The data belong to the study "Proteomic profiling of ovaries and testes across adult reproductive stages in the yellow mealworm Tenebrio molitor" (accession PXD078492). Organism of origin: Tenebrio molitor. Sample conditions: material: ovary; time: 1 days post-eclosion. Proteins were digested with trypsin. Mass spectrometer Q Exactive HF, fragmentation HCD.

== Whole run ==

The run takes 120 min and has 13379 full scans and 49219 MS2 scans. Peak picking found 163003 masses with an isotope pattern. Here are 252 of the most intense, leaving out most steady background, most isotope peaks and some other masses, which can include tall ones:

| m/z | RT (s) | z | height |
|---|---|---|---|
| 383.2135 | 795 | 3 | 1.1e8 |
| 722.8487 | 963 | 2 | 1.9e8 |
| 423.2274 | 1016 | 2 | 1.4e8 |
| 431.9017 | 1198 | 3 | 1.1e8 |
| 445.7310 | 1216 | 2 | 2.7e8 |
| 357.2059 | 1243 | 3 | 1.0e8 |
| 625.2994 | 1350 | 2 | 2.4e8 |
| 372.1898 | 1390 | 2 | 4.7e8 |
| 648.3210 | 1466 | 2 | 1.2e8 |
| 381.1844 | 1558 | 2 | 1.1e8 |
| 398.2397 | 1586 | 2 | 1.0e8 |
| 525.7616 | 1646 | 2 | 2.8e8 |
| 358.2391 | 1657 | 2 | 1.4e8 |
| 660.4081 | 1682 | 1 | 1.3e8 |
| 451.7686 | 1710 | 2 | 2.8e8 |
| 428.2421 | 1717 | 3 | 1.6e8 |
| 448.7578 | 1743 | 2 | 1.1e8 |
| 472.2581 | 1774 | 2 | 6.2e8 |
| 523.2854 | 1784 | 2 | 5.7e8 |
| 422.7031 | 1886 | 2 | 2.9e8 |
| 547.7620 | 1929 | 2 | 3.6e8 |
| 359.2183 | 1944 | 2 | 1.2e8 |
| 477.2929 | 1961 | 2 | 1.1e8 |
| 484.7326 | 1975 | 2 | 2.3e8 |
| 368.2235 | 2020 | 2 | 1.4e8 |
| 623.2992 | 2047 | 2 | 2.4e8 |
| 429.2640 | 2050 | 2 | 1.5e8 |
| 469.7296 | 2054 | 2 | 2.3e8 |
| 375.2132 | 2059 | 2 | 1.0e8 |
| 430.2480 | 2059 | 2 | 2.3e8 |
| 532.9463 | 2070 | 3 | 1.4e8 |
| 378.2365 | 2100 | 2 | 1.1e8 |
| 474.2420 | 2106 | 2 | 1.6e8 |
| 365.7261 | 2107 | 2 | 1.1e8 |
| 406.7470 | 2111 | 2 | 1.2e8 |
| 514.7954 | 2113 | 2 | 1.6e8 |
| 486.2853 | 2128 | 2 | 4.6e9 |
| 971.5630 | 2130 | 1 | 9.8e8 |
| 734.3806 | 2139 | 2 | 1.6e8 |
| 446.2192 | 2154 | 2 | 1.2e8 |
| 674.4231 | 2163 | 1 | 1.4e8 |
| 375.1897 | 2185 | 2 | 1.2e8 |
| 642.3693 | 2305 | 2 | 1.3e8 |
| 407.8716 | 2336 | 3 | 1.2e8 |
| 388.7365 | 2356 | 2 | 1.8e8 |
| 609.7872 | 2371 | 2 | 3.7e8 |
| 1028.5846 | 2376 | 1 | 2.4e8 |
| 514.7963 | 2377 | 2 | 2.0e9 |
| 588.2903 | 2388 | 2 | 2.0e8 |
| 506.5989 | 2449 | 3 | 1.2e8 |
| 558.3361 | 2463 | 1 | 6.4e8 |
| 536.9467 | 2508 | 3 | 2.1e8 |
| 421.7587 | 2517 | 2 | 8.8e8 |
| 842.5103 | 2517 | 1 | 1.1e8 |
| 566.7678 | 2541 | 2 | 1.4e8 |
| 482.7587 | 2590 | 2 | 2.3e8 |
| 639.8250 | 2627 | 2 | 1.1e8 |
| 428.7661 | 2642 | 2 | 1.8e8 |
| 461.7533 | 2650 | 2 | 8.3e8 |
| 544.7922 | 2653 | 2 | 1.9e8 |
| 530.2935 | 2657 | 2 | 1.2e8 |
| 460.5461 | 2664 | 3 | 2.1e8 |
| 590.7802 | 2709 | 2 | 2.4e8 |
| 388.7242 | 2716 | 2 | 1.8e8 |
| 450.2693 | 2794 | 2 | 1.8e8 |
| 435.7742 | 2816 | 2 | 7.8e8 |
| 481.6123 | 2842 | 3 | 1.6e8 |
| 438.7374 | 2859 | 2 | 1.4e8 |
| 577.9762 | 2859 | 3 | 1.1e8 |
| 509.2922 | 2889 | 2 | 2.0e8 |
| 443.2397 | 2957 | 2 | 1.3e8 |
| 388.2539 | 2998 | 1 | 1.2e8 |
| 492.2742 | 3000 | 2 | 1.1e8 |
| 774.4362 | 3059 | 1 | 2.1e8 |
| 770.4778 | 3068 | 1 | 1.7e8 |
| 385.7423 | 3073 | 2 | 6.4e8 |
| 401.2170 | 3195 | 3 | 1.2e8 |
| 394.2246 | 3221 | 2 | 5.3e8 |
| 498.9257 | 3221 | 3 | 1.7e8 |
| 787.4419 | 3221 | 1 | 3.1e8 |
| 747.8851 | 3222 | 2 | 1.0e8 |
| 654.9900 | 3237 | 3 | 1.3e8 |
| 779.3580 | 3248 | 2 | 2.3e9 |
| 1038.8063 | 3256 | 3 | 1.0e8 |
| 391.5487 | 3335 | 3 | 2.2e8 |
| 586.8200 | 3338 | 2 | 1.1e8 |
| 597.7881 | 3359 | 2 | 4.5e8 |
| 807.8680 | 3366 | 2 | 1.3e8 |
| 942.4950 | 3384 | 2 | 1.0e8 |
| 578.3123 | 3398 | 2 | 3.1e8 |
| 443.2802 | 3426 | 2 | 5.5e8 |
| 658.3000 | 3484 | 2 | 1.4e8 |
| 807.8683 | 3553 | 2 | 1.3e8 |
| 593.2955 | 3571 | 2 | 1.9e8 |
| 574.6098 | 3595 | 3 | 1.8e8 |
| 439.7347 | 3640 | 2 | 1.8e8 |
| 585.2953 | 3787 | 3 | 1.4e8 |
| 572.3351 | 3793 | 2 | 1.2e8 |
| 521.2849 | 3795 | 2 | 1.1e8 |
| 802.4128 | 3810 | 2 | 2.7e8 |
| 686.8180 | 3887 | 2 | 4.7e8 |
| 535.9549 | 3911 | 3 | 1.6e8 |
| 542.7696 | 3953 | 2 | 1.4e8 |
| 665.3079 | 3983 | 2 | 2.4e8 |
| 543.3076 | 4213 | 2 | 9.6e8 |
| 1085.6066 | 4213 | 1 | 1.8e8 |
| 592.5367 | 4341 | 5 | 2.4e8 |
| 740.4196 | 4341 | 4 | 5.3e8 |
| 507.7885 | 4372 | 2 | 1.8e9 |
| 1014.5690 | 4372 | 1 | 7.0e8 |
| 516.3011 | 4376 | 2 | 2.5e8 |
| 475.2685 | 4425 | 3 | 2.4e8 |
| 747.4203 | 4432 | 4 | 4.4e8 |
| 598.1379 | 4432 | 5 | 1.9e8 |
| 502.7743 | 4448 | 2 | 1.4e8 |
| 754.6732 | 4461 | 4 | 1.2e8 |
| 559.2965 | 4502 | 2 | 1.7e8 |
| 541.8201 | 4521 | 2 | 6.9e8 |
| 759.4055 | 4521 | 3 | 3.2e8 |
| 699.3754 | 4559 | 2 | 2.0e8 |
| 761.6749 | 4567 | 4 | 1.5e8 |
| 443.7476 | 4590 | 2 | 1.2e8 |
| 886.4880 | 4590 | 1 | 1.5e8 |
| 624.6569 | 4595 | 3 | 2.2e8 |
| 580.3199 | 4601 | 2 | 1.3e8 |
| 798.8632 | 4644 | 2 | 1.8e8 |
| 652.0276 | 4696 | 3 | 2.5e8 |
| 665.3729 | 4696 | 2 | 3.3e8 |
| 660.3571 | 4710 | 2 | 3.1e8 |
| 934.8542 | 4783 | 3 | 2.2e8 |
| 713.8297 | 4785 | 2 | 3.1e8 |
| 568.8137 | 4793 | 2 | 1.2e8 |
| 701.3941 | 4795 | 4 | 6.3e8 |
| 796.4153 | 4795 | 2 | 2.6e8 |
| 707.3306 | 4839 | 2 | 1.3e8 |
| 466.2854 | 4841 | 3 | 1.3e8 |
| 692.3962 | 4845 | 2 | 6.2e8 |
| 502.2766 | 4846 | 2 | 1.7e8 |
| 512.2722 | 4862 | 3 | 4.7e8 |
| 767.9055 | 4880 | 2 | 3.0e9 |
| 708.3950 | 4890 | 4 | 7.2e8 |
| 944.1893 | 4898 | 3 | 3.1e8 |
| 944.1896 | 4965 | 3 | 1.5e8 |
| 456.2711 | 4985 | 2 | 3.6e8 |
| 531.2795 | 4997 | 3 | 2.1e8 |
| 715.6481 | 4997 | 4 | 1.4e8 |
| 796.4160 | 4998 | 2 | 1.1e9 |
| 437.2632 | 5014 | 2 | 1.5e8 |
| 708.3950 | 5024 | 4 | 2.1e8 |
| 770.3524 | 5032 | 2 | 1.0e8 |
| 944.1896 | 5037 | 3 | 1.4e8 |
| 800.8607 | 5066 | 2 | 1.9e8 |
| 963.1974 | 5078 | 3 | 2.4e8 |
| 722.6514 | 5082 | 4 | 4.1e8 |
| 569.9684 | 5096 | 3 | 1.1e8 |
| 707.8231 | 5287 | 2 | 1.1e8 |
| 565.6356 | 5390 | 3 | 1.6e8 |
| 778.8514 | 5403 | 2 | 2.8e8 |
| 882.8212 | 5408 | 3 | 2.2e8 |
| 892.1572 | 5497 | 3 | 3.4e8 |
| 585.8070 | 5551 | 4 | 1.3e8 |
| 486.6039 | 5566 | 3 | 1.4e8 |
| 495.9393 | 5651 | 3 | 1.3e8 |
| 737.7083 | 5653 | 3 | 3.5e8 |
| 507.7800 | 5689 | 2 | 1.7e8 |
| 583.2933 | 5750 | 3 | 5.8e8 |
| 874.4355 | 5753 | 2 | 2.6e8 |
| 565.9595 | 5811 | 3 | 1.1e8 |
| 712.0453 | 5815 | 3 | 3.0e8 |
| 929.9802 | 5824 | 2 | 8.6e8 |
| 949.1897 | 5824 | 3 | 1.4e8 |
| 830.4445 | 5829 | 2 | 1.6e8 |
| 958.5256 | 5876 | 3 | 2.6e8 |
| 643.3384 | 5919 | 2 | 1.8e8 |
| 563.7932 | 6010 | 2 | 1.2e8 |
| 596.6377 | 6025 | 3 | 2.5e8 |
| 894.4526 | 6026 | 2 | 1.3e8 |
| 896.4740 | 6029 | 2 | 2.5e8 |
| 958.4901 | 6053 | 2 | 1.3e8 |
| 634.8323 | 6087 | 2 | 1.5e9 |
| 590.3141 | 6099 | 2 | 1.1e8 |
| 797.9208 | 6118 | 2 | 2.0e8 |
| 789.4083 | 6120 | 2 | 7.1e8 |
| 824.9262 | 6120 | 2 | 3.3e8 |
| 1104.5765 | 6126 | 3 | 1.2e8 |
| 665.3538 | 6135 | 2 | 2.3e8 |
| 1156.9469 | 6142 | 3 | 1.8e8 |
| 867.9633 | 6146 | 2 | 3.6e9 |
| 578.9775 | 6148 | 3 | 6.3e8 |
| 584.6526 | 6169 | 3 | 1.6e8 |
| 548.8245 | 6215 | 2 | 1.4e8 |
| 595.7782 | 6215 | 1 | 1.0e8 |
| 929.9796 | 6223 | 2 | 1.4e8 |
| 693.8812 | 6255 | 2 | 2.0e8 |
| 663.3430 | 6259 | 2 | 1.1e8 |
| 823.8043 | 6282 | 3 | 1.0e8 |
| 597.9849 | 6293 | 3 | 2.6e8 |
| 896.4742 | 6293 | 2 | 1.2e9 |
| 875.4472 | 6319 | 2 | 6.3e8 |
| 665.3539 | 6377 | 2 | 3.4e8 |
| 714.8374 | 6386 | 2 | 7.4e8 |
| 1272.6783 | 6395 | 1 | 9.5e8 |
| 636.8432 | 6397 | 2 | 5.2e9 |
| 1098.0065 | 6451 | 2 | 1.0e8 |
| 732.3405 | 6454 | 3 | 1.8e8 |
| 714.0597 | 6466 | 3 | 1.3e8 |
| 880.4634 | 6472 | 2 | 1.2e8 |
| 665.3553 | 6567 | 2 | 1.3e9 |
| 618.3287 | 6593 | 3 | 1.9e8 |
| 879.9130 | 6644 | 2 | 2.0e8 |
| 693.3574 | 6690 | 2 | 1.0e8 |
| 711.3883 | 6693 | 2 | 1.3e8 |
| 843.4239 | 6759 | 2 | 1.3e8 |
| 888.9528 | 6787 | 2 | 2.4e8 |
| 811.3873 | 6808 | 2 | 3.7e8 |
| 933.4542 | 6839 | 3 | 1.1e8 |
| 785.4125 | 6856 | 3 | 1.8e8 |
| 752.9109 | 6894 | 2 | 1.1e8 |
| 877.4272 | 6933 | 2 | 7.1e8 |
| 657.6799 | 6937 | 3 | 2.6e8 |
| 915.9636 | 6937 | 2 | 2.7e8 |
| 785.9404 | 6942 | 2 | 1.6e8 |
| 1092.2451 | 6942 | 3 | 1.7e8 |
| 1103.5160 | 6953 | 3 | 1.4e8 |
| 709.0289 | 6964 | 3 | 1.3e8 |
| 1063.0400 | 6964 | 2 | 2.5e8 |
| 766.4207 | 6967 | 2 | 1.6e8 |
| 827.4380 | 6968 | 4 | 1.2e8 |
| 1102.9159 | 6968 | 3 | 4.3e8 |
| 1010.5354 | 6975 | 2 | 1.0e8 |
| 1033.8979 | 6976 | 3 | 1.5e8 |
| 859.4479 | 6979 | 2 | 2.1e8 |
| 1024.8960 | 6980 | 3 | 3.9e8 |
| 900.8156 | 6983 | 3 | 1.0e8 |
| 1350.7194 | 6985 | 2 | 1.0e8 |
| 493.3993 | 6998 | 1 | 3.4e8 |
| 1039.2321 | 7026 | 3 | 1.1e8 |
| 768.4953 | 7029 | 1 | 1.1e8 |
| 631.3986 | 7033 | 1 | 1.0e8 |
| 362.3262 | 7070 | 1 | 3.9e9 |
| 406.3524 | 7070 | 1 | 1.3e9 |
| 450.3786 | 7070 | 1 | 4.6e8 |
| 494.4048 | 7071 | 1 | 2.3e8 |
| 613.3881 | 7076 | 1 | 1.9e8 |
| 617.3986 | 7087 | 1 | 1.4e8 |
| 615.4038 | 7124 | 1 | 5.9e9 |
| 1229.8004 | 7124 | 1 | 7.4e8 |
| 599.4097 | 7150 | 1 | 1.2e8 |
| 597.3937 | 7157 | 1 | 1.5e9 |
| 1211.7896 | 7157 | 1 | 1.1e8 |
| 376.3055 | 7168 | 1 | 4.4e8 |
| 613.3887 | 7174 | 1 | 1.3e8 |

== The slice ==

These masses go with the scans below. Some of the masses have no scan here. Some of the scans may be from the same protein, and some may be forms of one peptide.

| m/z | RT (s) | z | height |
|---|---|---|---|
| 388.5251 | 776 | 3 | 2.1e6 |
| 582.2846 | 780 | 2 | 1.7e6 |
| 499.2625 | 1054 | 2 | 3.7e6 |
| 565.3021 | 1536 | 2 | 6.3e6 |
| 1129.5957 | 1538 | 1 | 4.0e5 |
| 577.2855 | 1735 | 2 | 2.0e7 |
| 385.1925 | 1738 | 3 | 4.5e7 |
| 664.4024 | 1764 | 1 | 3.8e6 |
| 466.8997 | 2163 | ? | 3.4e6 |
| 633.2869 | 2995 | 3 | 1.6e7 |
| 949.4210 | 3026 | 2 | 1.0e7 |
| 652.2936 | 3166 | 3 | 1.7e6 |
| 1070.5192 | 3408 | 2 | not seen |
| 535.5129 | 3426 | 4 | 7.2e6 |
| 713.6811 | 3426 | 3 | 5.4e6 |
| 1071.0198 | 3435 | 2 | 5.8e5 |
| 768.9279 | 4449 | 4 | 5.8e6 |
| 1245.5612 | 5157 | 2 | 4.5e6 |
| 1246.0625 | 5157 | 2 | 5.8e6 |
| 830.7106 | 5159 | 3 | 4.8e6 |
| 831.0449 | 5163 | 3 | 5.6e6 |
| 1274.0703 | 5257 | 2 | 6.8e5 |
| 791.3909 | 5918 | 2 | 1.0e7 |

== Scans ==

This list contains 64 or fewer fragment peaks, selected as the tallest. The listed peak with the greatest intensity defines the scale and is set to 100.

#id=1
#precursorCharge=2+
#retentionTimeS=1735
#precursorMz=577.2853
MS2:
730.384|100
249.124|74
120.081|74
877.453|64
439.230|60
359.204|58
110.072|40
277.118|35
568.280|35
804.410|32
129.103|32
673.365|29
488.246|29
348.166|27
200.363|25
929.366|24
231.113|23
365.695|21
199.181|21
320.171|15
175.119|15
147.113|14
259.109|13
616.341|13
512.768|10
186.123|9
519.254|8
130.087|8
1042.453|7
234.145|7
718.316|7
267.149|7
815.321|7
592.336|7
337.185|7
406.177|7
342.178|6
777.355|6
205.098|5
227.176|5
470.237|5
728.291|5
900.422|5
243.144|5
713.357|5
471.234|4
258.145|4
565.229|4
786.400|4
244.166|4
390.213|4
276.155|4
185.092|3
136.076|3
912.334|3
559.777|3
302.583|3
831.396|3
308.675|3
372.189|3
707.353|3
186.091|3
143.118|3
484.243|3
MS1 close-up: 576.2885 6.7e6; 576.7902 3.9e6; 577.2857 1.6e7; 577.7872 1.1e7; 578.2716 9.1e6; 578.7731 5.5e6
Likeliest peptide: EFFGGKEPSR
Posterior probability: 99%
Fragment annotation: 730.384 is y7; 249.124 is a2; 120.081 is imm(F); 877.453 is y8; 439.230 is y8 2+; 359.204 is y3; 277.118 is b2; 568.280 is precursor-H2O 2+; 673.365 is y6; 488.246 is y4; 365.695 is y7 2+; 175.119 is y1; 259.109 is b2-H2O; 616.341 is y5; 512.768 is y9 2+; 186.123 is GK internal; 337.185 is y6 2+; 406.177 is b3-H2O; 342.178 is y3-NH3; 777.355 is b7-H2O; 205.098 is FG internal; 470.237 is y4-H2O; 243.144 is GGK internal; 713.357 is y7-NH3; 258.145 is KE internal; 390.213 is FGGK internal; 185.092 is PS internal; 308.675 is y5 2+; 372.189 is GGKE internal

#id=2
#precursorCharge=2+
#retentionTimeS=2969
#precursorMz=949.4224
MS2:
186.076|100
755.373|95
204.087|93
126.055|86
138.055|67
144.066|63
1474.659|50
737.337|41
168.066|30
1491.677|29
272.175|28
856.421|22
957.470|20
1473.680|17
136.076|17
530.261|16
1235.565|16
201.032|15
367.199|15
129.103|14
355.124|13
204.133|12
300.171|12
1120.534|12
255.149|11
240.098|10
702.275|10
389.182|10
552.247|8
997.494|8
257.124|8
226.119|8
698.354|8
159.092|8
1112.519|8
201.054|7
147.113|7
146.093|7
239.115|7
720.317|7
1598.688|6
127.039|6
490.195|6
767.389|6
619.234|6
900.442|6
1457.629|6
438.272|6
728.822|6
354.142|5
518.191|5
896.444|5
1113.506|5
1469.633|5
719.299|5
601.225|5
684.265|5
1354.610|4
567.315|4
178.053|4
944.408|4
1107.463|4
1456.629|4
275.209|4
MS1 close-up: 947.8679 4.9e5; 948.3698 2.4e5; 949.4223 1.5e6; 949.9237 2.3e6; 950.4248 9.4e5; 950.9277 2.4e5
Likeliest peptide: WLEDNQDTEAEEYKK
Posterior probability: 90%
Fragment annotation: 272.175 is a2; 136.076 is imm(Y); 129.103 is y1-H2O; 300.171 is b2; 997.494 is y8; 159.092 is imm(W); 1112.519 is y9; 147.113 is y1; 1598.688 is y13; 767.389 is y6; 438.272 is y3; 896.444 is y7; 1469.633 is y12; 1354.610 is y11; 567.315 is y4; 275.209 is y2

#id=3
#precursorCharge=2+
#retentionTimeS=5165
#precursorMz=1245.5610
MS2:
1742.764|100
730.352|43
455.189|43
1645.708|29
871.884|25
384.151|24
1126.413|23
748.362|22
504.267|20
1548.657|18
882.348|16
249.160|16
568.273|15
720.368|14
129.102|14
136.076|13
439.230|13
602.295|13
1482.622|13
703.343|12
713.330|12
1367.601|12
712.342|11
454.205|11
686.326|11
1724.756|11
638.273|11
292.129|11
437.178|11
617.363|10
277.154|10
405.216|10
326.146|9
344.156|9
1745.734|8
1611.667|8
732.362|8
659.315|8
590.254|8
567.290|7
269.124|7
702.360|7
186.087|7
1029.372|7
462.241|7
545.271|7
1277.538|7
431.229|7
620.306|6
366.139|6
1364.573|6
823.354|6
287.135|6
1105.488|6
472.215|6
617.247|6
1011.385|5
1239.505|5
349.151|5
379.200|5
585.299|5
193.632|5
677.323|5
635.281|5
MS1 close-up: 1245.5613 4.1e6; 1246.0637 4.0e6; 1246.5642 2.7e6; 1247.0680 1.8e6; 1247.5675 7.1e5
Likeliest peptide: LYQGTGGAPPPSSGDEDEDLKDEL
Posterior probability: 99%
Fragment annotation: 1742.764 is y16; 730.352 is b8-H2O; 1645.708 is y15; 871.884 is y16 2+; 748.362 is b8; 504.267 is y4; 1548.657 is y14; 249.160 is a2; 720.368 is a8; 136.076 is imm(Y); 602.295 is b6-H2O; 1724.756 is y16-H2O; 292.129 is YQ internal; 277.154 is b2; 405.216 is b3; 344.156 is QGTG internal; 659.315 is b7-H2O; 269.124 is QGT-H2O internal; 186.087 is QG internal; 462.241 is b4; 545.271 is b5-H2O; 1277.538 is y11; 620.306 is b6; 1364.573 is y12; 823.354 is y15 2+; 287.135 is QGT internal; 1105.488 is y9; 349.151 is YQG internal; 379.200 is PPPS internal; 677.323 is b7

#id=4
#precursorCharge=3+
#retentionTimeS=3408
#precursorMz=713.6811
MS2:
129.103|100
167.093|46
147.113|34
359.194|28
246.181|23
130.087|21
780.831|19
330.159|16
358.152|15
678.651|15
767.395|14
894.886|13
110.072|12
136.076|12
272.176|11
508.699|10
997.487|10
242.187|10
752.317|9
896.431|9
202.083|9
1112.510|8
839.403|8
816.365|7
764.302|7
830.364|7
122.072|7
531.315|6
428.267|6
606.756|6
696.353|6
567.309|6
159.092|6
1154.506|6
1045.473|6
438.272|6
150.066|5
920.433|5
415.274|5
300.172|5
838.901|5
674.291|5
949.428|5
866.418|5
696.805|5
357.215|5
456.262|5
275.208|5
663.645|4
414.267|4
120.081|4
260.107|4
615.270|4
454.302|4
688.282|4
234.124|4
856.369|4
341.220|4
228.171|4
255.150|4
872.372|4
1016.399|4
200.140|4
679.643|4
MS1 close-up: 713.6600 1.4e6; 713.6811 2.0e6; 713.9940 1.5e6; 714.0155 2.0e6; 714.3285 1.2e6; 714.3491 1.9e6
Compared with scan 2, the neutral mass is about 241.19 Da heavier. Recurring here: that scan's y1, y2, y3, y4, y6, y7, y8 and y9.
Likeliest peptide: IKWLEDNQDTEAEEYKK
Posterior probability: 99%
Fragment annotation: 129.103 is y1-H2O; 147.113 is y1; 130.087 is y1-NH3; 767.395 is y6; 136.076 is imm(Y); 997.487 is y8; 242.187 is b2; 896.431 is y7; 1112.510 is y9; 428.267 is b3; 696.353 is y5; 567.309 is y4; 159.092 is imm(W); 438.272 is y3; 949.428 is y15 2+; 275.208 is y2

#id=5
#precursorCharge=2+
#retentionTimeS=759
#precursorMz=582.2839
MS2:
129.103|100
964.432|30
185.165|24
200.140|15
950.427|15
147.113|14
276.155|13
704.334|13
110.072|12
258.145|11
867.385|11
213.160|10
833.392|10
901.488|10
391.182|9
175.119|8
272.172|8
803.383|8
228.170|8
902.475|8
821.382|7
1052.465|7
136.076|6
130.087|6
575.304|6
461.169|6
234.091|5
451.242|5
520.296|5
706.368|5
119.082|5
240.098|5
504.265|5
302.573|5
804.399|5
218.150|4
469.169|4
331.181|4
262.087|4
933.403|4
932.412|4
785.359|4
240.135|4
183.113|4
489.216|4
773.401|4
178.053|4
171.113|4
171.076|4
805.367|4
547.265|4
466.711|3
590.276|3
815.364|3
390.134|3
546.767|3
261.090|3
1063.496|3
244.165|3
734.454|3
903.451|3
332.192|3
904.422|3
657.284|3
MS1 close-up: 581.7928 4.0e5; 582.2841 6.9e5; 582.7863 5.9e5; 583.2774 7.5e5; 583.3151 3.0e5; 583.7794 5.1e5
Likeliest peptide: AKMEEAIDEK
Posterior probability: 99%
Fragment annotation: 129.103 is y1-H2O; 964.432 is y8; 200.140 is b2; 147.113 is y1; 276.155 is y2; 258.145 is y2-H2O; 833.392 is y7; 391.182 is y3; 130.087 is y1-NH3; 575.304 is y5; 461.169 is MEEA internal; 504.265 is y4; 331.181 is b3; 183.113 is b2-NH3; 547.265 is y9 2+ M+1; 390.134 is MEE internal; 546.767 is y9 2+

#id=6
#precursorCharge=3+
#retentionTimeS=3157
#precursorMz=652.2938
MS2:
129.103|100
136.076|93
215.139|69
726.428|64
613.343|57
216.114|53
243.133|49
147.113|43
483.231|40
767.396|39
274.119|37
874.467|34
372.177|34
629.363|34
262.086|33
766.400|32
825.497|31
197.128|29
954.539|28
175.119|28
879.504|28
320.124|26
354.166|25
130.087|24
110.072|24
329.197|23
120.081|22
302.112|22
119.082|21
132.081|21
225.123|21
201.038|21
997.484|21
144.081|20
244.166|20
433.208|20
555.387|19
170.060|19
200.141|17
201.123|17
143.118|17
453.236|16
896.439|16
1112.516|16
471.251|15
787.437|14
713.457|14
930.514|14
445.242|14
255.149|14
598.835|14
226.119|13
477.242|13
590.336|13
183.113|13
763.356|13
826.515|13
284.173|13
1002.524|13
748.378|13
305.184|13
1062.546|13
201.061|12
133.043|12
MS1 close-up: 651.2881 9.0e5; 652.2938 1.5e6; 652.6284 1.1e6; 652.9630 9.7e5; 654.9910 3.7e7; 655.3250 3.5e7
Likeliest peptide: (cam)-WLEDNQDTEAEEYKK
Posterior probability: 30%
Fragment annotation: 129.103 is y1-H2O; 136.076 is imm(Y); 216.114 is a1; 147.113 is y1; 767.396 is y6; 130.087 is y1-NH3; 329.197 is a2; 997.484 is y8; 896.439 is y7; 1112.516 is y9

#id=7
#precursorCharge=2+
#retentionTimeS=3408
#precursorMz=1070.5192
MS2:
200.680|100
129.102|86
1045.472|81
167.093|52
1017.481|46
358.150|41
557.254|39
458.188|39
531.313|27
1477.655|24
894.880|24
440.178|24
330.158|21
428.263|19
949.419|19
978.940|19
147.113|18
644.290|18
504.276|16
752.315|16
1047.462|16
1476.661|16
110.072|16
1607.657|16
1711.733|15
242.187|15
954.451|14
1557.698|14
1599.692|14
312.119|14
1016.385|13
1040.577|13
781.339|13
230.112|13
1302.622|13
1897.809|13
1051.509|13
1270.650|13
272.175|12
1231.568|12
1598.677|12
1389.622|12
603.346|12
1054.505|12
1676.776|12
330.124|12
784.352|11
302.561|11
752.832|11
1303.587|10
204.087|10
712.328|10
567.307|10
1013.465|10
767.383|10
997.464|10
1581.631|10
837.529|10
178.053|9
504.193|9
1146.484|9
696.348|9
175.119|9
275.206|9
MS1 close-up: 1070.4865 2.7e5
Likeliest peptide: IKWLEDNQDTEAEEYKK at M+1
Posterior probability: 90%
Fragment annotation: 129.102 is y1-H2O; 428.263 is b3; 949.419 is y15 2+; 147.113 is y1; 1711.733 is y14; 242.187 is b2; 1599.692 is y13 M+1; 1897.809 is y15; 1598.677 is y13; 567.307 is y4; 1013.465 is y16 2+; 767.383 is y6; 997.464 is y8; 1581.631 is y13-NH3; 696.348 is y5; 275.206 is y2

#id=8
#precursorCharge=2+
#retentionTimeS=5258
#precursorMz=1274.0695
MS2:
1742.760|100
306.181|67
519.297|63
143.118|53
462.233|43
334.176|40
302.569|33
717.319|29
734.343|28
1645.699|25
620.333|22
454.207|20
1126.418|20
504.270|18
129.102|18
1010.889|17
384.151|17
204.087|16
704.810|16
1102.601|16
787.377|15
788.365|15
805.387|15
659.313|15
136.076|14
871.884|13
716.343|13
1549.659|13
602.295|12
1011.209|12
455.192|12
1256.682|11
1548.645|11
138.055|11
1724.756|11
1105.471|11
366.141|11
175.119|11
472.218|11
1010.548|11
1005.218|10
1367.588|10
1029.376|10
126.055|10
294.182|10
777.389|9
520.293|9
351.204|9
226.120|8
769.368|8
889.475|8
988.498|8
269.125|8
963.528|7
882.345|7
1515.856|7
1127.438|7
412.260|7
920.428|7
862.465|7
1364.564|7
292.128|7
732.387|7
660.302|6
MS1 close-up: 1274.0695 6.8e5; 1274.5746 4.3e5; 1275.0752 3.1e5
Likeliest peptide: (cam)-LYQGTGGAPPPSSGDEDEDLKDEL
Posterior probability: 25%
Fragment annotation: 1742.760 is y16; 306.181 is a2; 143.118 is a1; 462.233 is b3; 334.176 is b2; 717.319 is b7-NH3; 734.343 is b7; 1645.699 is y15; 504.270 is y4; 787.377 is b8-H2O; 788.365 is b8-NH3; 805.387 is b8; 659.313 is b6-H2O; 136.076 is imm(Y); 871.884 is y16 2+; 716.343 is b7-H2O; 1549.659 is y14 M+1; 602.295 is b5-H2O; 1548.645 is y14; 1724.756 is y16-H2O; 1105.471 is y9; 777.389 is a8; 226.120 is GAP internal; 1364.564 is y12; 292.128 is YQ internal; 732.387 is y6; 660.302 is b6-NH3

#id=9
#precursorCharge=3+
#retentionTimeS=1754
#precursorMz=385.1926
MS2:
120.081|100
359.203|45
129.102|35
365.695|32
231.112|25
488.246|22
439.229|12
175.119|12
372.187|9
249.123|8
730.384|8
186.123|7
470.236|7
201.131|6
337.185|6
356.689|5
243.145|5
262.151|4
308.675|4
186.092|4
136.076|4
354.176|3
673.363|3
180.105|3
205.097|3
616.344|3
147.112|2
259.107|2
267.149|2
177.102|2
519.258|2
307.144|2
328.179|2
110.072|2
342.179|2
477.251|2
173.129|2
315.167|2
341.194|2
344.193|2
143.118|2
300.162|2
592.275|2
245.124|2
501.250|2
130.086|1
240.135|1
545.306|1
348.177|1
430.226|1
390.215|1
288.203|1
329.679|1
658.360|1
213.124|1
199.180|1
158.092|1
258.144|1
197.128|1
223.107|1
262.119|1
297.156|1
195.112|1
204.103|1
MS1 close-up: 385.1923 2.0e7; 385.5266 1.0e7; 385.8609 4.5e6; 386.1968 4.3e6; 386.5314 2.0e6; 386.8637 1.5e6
The same neutral mass as scan 1, at another charge and at about the same time. The peaks in common include that scan's y4, y5, y5 2+, y6, y6 2+, y7, y7 2+ and y8 2+.
Likeliest peptide: EFFGGKEPSR
Posterior probability: 99%
Fragment annotation: 120.081 is imm(F); 359.203 is y3; 365.695 is y7 2+; 488.246 is y4; 439.229 is y8 2+; 175.119 is y1; 372.187 is GGKE internal; 249.123 is a2; 730.384 is y7; 186.123 is GK internal; 470.236 is y4-H2O; 337.185 is y6 2+; 356.689 is y7-H2O 2+; 243.145 is GGK internal; 262.151 is y2; 308.675 is y5 2+; 673.363 is y6; 180.105 is y3 2+; 205.097 is FG internal; 616.344 is y5; 259.107 is b2-H2O; 177.102 is FG-CO internal; 328.179 is y6-H2O 2+; 342.179 is y3-NH3; 315.167 is GKE internal; 341.194 is y3-H2O; 300.162 is y5-NH3 2+; 245.124 is y2-NH3; 240.135 is KE-H2O internal; 430.226 is y8-H2O 2+; 390.215 is FGGK internal; 158.092 is y1-NH3; 258.144 is KE internal; 262.119 is FGG internal; 297.156 is GKE-H2O internal

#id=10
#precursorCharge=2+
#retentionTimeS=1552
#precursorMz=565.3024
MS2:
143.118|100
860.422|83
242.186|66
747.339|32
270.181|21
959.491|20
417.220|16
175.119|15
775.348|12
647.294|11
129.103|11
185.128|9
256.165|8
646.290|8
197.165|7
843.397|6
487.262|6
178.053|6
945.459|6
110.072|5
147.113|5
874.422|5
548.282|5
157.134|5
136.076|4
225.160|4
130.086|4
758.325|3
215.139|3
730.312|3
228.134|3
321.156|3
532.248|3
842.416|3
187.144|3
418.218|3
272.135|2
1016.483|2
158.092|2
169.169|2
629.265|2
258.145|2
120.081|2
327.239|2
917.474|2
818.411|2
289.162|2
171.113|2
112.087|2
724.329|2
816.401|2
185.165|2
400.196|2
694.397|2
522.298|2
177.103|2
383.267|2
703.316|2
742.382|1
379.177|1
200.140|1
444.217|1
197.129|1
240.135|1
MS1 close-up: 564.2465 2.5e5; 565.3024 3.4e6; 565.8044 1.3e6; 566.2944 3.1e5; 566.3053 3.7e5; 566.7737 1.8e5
Likeliest peptide: (cam)-IVITNDQNR
Posterior probability: 85%
Fragment annotation: 143.118 is a1; 860.422 is y7; 242.186 is a2; 747.339 is y6; 270.181 is b2; 959.491 is y8; 417.220 is y3; 175.119 is y1; 646.290 is y5; 843.397 is y7-NH3; 215.139 is IT internal; 730.312 is y6-NH3; 532.248 is y4; 842.416 is y7-H2O; 187.144 is IT-CO internal; 272.135 is y2-NH3; 158.092 is y1-NH3; 629.265 is y5-NH3; 289.162 is y2; 171.113 is b1; 112.087 is imm(R-NH3); 400.196 is y3-NH3; 383.267 is b3; 197.129 is IT-H2O internal

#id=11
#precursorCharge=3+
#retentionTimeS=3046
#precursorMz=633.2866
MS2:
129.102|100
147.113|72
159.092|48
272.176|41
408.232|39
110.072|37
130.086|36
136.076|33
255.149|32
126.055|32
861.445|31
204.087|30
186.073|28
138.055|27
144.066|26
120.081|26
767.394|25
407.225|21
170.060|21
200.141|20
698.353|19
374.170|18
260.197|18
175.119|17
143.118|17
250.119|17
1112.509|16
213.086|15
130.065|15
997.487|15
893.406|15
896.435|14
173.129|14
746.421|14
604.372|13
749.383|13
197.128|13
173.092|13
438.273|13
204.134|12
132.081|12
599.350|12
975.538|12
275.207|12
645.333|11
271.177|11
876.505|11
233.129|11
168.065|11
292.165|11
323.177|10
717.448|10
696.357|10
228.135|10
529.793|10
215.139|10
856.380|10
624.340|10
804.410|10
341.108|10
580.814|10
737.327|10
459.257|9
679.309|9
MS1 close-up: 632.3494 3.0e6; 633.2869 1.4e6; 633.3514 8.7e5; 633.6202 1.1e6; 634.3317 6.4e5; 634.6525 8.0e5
The same neutral mass as scan 2, in a different charge state. Shared peaks include scan 2's y1, y2, y3, y6, y7, y8 and y9.
Likeliest peptide: WLEDNQDTEAEEYKK
Posterior probability: 99%
Fragment annotation: 129.102 is y1-H2O; 147.113 is y1; 159.092 is imm(W); 272.176 is a2; 130.086 is y1-NH3; 136.076 is imm(Y); 767.394 is y6; 1112.509 is y9; 997.487 is y8; 896.435 is y7; 749.383 is y6-H2O; 438.273 is y3; 275.207 is y2; 696.357 is y5; 856.380 is y14 2+

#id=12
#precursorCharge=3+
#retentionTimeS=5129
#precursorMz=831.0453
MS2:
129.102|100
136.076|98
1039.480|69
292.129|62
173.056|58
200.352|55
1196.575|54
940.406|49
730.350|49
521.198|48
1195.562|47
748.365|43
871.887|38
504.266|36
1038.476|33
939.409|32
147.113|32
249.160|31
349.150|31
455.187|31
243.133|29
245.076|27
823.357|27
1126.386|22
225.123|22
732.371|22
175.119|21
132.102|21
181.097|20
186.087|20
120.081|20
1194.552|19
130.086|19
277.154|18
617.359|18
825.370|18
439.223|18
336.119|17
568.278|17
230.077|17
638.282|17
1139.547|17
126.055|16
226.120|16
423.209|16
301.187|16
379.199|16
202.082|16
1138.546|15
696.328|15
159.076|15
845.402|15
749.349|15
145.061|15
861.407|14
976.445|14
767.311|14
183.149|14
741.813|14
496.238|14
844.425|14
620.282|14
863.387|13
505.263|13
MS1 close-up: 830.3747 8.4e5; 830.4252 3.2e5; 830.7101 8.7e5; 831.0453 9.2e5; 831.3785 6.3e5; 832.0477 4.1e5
Likeliest peptide: LYQGTGGAPPPSSGDEDEDLKDEL at M+1
Posterior probability: 90%
Fragment annotation: 136.076 is imm(Y); 1196.575 is b13-NH3; 730.350 is b8-H2O; 1195.562 is b13-H2O; 748.365 is b8; 871.887 is y16 2+; 504.266 is y4; 249.160 is a2; 349.150 is YQG internal; 243.133 is y2-H2O; 823.357 is y15 2+; 732.371 is y6; 132.102 is y1; 186.087 is GGA internal; 277.154 is b2; 617.359 is y5; 226.120 is GAP internal; 379.199 is PPPS internal; 845.402 is b9; 861.407 is y7; 976.445 is y8; 863.387 is y16-NH3 2+

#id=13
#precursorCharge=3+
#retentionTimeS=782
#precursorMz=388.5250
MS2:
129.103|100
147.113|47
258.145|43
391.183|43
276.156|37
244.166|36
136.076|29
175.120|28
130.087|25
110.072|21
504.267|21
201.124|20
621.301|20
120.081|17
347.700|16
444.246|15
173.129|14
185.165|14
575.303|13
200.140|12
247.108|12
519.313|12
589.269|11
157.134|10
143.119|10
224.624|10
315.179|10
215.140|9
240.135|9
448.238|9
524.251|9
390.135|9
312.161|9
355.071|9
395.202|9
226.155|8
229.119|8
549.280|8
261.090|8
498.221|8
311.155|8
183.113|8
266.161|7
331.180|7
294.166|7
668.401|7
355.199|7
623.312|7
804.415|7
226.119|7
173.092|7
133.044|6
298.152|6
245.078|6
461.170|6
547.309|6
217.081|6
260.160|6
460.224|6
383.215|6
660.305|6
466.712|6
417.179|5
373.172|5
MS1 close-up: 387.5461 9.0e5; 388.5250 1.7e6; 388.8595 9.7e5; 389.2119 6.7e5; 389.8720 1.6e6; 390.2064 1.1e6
Same neutral mass as scan 5, in a different charge state and at about the same time. The peaks in common include that scan's b2, b3, y1, y2, y3, y4 and y5.
Likeliest peptide: AKMEEAIDEK
Posterior probability: 99%
Fragment annotation: 129.103 is y1-H2O; 147.113 is y1; 258.145 is y2-H2O; 391.183 is y3; 276.156 is y2; 130.087 is y1-NH3; 504.267 is y4; 575.303 is y5; 200.140 is b2; 589.269 is b5; 390.135 is MEE internal; 183.113 is b2-NH3; 331.180 is b3; 461.170 is MEEA internal; 460.224 is b4; 660.305 is b6; 373.172 is y3-H2O

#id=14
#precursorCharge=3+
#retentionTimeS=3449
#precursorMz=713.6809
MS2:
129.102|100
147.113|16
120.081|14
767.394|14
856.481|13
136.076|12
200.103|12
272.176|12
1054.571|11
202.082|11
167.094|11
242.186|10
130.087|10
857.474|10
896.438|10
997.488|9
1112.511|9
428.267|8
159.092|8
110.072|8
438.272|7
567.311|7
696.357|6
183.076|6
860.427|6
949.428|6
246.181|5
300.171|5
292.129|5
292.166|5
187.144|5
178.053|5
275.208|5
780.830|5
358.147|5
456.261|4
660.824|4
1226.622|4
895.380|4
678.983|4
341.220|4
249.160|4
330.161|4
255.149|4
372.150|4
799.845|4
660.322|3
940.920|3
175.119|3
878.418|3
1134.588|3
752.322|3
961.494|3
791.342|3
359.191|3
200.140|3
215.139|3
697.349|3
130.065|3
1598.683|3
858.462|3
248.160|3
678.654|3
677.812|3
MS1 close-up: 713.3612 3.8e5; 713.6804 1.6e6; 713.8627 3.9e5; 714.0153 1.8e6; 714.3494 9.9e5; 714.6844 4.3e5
The same precursor as scan 4. Shared peaks include that scan's y3, y4, y5, y6, y7, y8, y9 and y15 2+.
Likeliest peptide: IKWLEDNQDTEAEEYKK
Posterior probability: 99%
Fragment annotation: 129.102 is y1-H2O; 147.113 is y1; 767.394 is y6; 136.076 is imm(Y); 242.186 is b2; 130.087 is y1-NH3; 896.438 is y7; 997.488 is y8; 1112.511 is y9; 428.267 is b3; 159.092 is imm(W); 438.272 is y3; 567.311 is y4; 696.357 is y5; 949.428 is y15 2+; 275.208 is y2; 799.845 is y13 2+; 940.920 is y15-NH3 2+; 878.418 is y7-H2O; 1598.683 is y13; 677.812 is y11 2+

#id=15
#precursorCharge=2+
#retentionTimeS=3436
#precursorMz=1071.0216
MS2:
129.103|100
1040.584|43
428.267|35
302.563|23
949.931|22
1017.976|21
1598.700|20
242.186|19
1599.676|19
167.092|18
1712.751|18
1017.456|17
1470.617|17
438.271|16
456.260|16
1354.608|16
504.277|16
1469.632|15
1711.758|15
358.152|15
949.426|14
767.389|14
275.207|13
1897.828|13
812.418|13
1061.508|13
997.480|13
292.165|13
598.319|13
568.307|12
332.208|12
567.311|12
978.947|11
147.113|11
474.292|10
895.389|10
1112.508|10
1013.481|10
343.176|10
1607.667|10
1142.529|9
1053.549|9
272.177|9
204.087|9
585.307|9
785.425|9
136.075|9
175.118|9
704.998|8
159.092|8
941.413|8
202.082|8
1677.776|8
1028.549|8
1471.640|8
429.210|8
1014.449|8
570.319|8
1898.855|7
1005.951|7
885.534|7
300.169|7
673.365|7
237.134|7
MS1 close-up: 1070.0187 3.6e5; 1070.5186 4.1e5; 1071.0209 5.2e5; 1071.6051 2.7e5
Likeliest peptide: IKWLEDNQDTEAEEYKK at M+2
Posterior probability: 99%
Fragment annotation: 129.103 is y1-H2O; 428.267 is b3; 949.931 is y15 2+ M+1; 1598.700 is y13; 242.186 is b2; 1712.751 is y14 M+1; 438.271 is y3; 1354.608 is y11; 1469.632 is y12; 1711.758 is y14; 949.426 is y15 2+; 767.389 is y6; 275.207 is y2; 1897.828 is y15; 1061.508 is precursor-NH3 2+; 997.480 is y8; 567.311 is y4; 147.113 is y1; 1112.508 is y9; 1013.481 is y16 2+; 1142.529 is b9; 785.425 is b6; 136.075 is imm(Y); 159.092 is imm(W); 429.210 is WLE internal

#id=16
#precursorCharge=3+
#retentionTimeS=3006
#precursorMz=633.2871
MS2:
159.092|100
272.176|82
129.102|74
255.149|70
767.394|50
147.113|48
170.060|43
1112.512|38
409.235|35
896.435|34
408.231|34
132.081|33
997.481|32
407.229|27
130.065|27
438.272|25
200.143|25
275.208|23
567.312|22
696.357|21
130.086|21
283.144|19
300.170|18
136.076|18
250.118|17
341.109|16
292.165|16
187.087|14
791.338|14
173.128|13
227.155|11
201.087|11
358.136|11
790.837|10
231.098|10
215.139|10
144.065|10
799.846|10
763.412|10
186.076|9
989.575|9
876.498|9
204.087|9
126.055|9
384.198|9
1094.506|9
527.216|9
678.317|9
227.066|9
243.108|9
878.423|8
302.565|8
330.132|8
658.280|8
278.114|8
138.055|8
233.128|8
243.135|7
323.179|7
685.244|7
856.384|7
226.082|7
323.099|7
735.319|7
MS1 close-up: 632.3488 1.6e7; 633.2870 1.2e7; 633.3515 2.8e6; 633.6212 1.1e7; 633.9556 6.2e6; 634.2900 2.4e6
Same precursor as scan 11. The peaks in common include that scan's y2, y3, y5, y6, y7, y8, y9 and y14 2+.
Likeliest peptide: WLEDNQDTEAEEYKK
Posterior probability: 99%
Fragment annotation: 159.092 is imm(W); 272.176 is a2; 129.102 is y1-H2O; 767.394 is y6; 147.113 is y1; 1112.512 is y9; 896.435 is y7; 997.481 is y8; 438.272 is y3; 275.208 is y2; 567.312 is y4; 696.357 is y5; 130.086 is y1-NH3; 300.170 is b2; 136.076 is imm(Y); 292.165 is YK internal; 791.338 is y13-NH3 2+; 201.087 is EA internal; 358.136 is DNQ internal; 790.837 is y13-H2O 2+; 231.098 is TE internal; 215.139 is LE-CO internal; 799.846 is y13 2+; 384.198 is y6 2+; 1094.506 is y9-H2O; 243.108 is NQ internal; 878.423 is y7-H2O; 330.132 is EAE internal; 658.280 is b5; 243.135 is LE internal; 856.384 is y14 2+; 735.319 is y12 2+

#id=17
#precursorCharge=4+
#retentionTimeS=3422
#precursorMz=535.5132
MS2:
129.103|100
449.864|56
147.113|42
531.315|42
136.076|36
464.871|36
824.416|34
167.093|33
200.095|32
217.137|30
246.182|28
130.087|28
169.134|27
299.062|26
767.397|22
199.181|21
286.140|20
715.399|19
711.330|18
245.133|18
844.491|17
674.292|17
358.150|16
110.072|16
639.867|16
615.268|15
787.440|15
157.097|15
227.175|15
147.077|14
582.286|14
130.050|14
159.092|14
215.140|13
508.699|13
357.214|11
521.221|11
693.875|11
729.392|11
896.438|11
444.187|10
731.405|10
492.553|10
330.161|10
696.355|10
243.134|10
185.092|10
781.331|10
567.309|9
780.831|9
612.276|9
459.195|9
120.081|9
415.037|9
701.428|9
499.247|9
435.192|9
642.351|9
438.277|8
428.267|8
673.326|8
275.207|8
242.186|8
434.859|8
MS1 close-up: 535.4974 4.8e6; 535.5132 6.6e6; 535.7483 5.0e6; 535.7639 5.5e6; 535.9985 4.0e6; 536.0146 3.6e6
The same neutral mass as scan 4, in a different charge state and at about the same time. Shared peaks include that scan's b3, y1, y2, y3, y4, y5, y6 and y7.
Likeliest peptide: IKWLEDNQDTEAEEYKK
Posterior probability: 99%
Fragment annotation: 129.103 is y1-H2O; 147.113 is y1; 136.076 is imm(Y); 130.087 is y1-NH3; 767.397 is y6; 159.092 is imm(W); 896.438 is y7; 696.355 is y5; 567.309 is y4; 612.276 is y10-NH3 2+; 499.247 is y8 2+; 438.277 is y3; 428.267 is b3; 275.207 is y2; 242.186 is b2

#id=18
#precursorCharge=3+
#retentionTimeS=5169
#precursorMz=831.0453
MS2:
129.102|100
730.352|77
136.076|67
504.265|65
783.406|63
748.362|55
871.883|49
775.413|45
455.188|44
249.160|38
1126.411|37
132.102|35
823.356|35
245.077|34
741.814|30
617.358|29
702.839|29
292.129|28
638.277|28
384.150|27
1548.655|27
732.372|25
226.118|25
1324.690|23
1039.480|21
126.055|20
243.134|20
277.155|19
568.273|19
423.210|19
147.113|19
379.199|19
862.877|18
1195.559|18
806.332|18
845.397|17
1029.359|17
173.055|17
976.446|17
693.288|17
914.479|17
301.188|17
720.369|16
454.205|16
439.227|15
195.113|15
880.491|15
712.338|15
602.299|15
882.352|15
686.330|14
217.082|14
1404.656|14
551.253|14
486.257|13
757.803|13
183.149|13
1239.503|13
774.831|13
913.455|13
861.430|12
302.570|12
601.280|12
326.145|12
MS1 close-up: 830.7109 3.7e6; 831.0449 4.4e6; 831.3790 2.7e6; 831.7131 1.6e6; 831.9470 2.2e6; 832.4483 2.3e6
Likeliest peptide: LYQGTGGAPPPSSGDEDEDLKDEL at M+1
Posterior probability: 90%
Fragment annotation: 730.352 is b8-H2O; 136.076 is imm(Y); 504.265 is y4; 748.362 is b8; 871.883 is y16 2+; 249.160 is a2; 132.102 is y1; 823.356 is y15 2+; 1548.655 is y14; 732.372 is y6; 226.118 is GAP internal; 243.134 is y2-H2O; 277.155 is b2; 379.199 is PPPS internal; 862.877 is y16-H2O 2+; 976.446 is y8; 720.369 is a8; 602.299 is b6-H2O; 486.257 is y4-H2O; 774.831 is y14 2+

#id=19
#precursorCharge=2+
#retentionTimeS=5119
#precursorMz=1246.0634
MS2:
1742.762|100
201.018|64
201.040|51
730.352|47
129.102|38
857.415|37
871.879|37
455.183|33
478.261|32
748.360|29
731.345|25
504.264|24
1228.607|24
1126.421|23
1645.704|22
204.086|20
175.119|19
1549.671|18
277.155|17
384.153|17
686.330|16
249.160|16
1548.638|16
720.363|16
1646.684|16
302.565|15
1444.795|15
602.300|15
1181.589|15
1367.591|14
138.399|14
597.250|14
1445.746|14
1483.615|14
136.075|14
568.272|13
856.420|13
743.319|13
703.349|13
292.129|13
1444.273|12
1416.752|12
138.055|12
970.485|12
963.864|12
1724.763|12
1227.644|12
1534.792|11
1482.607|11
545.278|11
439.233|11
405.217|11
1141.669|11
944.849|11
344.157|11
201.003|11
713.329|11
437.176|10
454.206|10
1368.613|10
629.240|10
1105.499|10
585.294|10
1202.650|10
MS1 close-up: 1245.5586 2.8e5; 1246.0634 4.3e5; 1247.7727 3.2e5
Likeliest peptide: LYQGTGGAPPPSSGDEDEDLKDEL at M+1
Posterior probability: 90%
Fragment annotation: 1742.762 is y16; 730.352 is b8-H2O; 871.879 is y16 2+; 748.360 is b8; 731.345 is b8-NH3; 504.264 is y4; 1645.704 is y15; 277.155 is b2; 249.160 is a2; 1548.638 is y14; 720.363 is a8; 602.300 is b6-H2O; 136.075 is imm(Y); 1724.763 is y16-H2O; 545.278 is b5-H2O; 405.217 is b3; 344.157 is QGTG internal; 1368.613 is b15-NH3; 1105.499 is y9

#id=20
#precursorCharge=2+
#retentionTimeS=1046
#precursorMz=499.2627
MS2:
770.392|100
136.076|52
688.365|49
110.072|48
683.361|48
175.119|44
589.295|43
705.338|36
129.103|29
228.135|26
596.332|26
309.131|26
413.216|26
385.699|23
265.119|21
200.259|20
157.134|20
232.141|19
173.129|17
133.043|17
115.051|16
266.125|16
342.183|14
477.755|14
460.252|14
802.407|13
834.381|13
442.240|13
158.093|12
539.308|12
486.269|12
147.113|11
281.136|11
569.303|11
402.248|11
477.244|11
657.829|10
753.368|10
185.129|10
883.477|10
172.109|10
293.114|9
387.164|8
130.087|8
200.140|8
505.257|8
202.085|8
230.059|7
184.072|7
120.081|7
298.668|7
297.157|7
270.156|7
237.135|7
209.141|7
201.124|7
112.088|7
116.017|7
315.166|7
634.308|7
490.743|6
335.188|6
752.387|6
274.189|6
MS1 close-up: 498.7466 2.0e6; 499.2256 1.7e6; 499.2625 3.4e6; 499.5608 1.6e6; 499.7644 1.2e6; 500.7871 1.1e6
Likeliest peptide: (carb)-ALSSGHQVR
Posterior probability: 90%
Fragment annotation: 770.392 is y7; 110.072 is imm(H); 683.361 is y6; 175.119 is y1; 228.135 is b2; 596.332 is y5; 385.699 is y7 2+; 173.129 is LS-CO internal; 115.051 is b1; 266.125 is HQ internal; 342.183 is y6 2+; 442.240 is y8 2+; 158.093 is y1-NH3; 539.308 is y4; 402.248 is y3; 753.368 is y7-NH3; 883.477 is y8; 200.140 is a2; 298.668 is y5 2+; 297.157 is b3-H2O; 270.156 is y4 2+; 201.124 is LS internal; 112.088 is imm(R-NH3); 315.166 is b3; 490.743 is precursor-NH3 2+; 752.387 is y7-H2O; 274.189 is y2

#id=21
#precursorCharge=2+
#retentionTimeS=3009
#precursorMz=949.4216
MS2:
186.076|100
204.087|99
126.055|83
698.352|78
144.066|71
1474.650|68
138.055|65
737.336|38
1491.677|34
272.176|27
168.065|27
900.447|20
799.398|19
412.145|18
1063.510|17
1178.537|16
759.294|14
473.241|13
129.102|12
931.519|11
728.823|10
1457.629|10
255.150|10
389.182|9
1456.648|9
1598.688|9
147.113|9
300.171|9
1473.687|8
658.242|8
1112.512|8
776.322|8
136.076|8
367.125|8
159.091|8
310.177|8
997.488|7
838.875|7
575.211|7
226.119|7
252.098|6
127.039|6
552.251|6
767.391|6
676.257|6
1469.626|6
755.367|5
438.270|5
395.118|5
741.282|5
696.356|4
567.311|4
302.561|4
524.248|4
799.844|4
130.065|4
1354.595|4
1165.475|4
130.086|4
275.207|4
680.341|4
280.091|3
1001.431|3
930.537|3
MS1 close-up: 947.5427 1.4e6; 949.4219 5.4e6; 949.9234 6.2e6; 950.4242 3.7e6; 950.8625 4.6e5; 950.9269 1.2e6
The same precursor as scan 2. Recurring here: that scan's y3, y4, y6, y8, y9, y11, y12 and y13.
Likeliest peptide: WLEDNQDTEAEEYKK
Posterior probability: 90%
Fragment annotation: 272.176 is a2; 129.102 is y1-H2O; 1598.688 is y13; 147.113 is y1; 300.171 is b2; 1112.512 is y9; 136.076 is imm(Y); 159.091 is imm(W); 997.488 is y8; 767.391 is y6; 1469.626 is y12; 438.270 is y3; 696.356 is y5; 567.311 is y4; 799.844 is y13 2+; 1354.595 is y11; 130.086 is y1-NH3; 275.207 is y2

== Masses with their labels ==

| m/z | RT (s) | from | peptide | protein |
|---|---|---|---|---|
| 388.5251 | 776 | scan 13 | AKMEEAIDEK | Heat shock protein 70 (A0A8J6H8C6) |
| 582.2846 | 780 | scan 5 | AKMEEAIDEK | Heat shock protein 70 (A0A8J6H8C6) |
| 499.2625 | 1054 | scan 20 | (carb)-ALSSGHQVR | Heat shock protein 70 (A0A8J6H8C6) |
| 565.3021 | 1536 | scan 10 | (cam)-IVITNDQNR | Heat shock protein 70 (A0A8J6H8C6) |
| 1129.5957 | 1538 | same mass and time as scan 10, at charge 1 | (cam)-IVITNDQNR | Heat shock protein 70 (A0A8J6H8C6) |
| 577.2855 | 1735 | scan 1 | EFFGGKEPSR | Heat shock protein 70 (A0A8J6H8C6) |
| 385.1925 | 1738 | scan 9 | EFFGGKEPSR | Heat shock protein 70 (A0A8J6H8C6) |
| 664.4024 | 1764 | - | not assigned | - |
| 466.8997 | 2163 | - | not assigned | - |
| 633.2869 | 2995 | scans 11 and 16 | WLEDNQDTEAEEYKK | Heat shock protein 70 (A0A8J6H8C6) |
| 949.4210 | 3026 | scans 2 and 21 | WLEDNQDTEAEEYKK | Heat shock protein 70 (A0A8J6H8C6) |
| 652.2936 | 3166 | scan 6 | (cam)-WLEDNQDTEAEEYKK (only a guess) | Heat shock protein 70 (A0A8J6H8C6), if the peptide is right |
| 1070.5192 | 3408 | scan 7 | IKWLEDNQDTEAEEYKK at M+1 | Heat shock protein 70 (A0A8J6H8C6) |
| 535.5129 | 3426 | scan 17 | IKWLEDNQDTEAEEYKK | Heat shock protein 70 (A0A8J6H8C6) |
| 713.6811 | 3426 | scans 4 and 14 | IKWLEDNQDTEAEEYKK | Heat shock protein 70 (A0A8J6H8C6) |
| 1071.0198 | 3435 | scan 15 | IKWLEDNQDTEAEEYKK at M+2 | Heat shock protein 70 (A0A8J6H8C6) |
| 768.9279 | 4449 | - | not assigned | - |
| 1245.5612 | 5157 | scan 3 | LYQGTGGAPPPSSGDEDEDLKDEL | Heat shock protein 70 (A0A8J6H8C6) |
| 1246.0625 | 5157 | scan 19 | LYQGTGGAPPPSSGDEDEDLKDEL at M+1 | Heat shock protein 70 (A0A8J6H8C6) |
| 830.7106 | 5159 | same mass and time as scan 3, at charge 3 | LYQGTGGAPPPSSGDEDEDLKDEL | Heat shock protein 70 (A0A8J6H8C6) |
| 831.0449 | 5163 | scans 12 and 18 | LYQGTGGAPPPSSGDEDEDLKDEL at M+1 | Heat shock protein 70 (A0A8J6H8C6) |
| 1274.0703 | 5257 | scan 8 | (cam)-LYQGTGGAPPPSSGDEDEDLKDEL (only a guess) | Heat shock protein 70 (A0A8J6H8C6), if the peptide is right |
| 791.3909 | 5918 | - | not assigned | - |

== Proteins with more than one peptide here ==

- Scans 1, 2, 3, 4, 5, 7, 9, 10, 11, 12, 13, 14, 15, 16, 17, 18, 19, 20 and 21: 7 peptides of Heat shock protein 70 (GEV33_013191, A0A8J6H8C6). These scans cover residues 36-44, 115-124, 262-270, 330-356 and 372-395 of its 395 residues. Scans 6 and 8 may belong here too.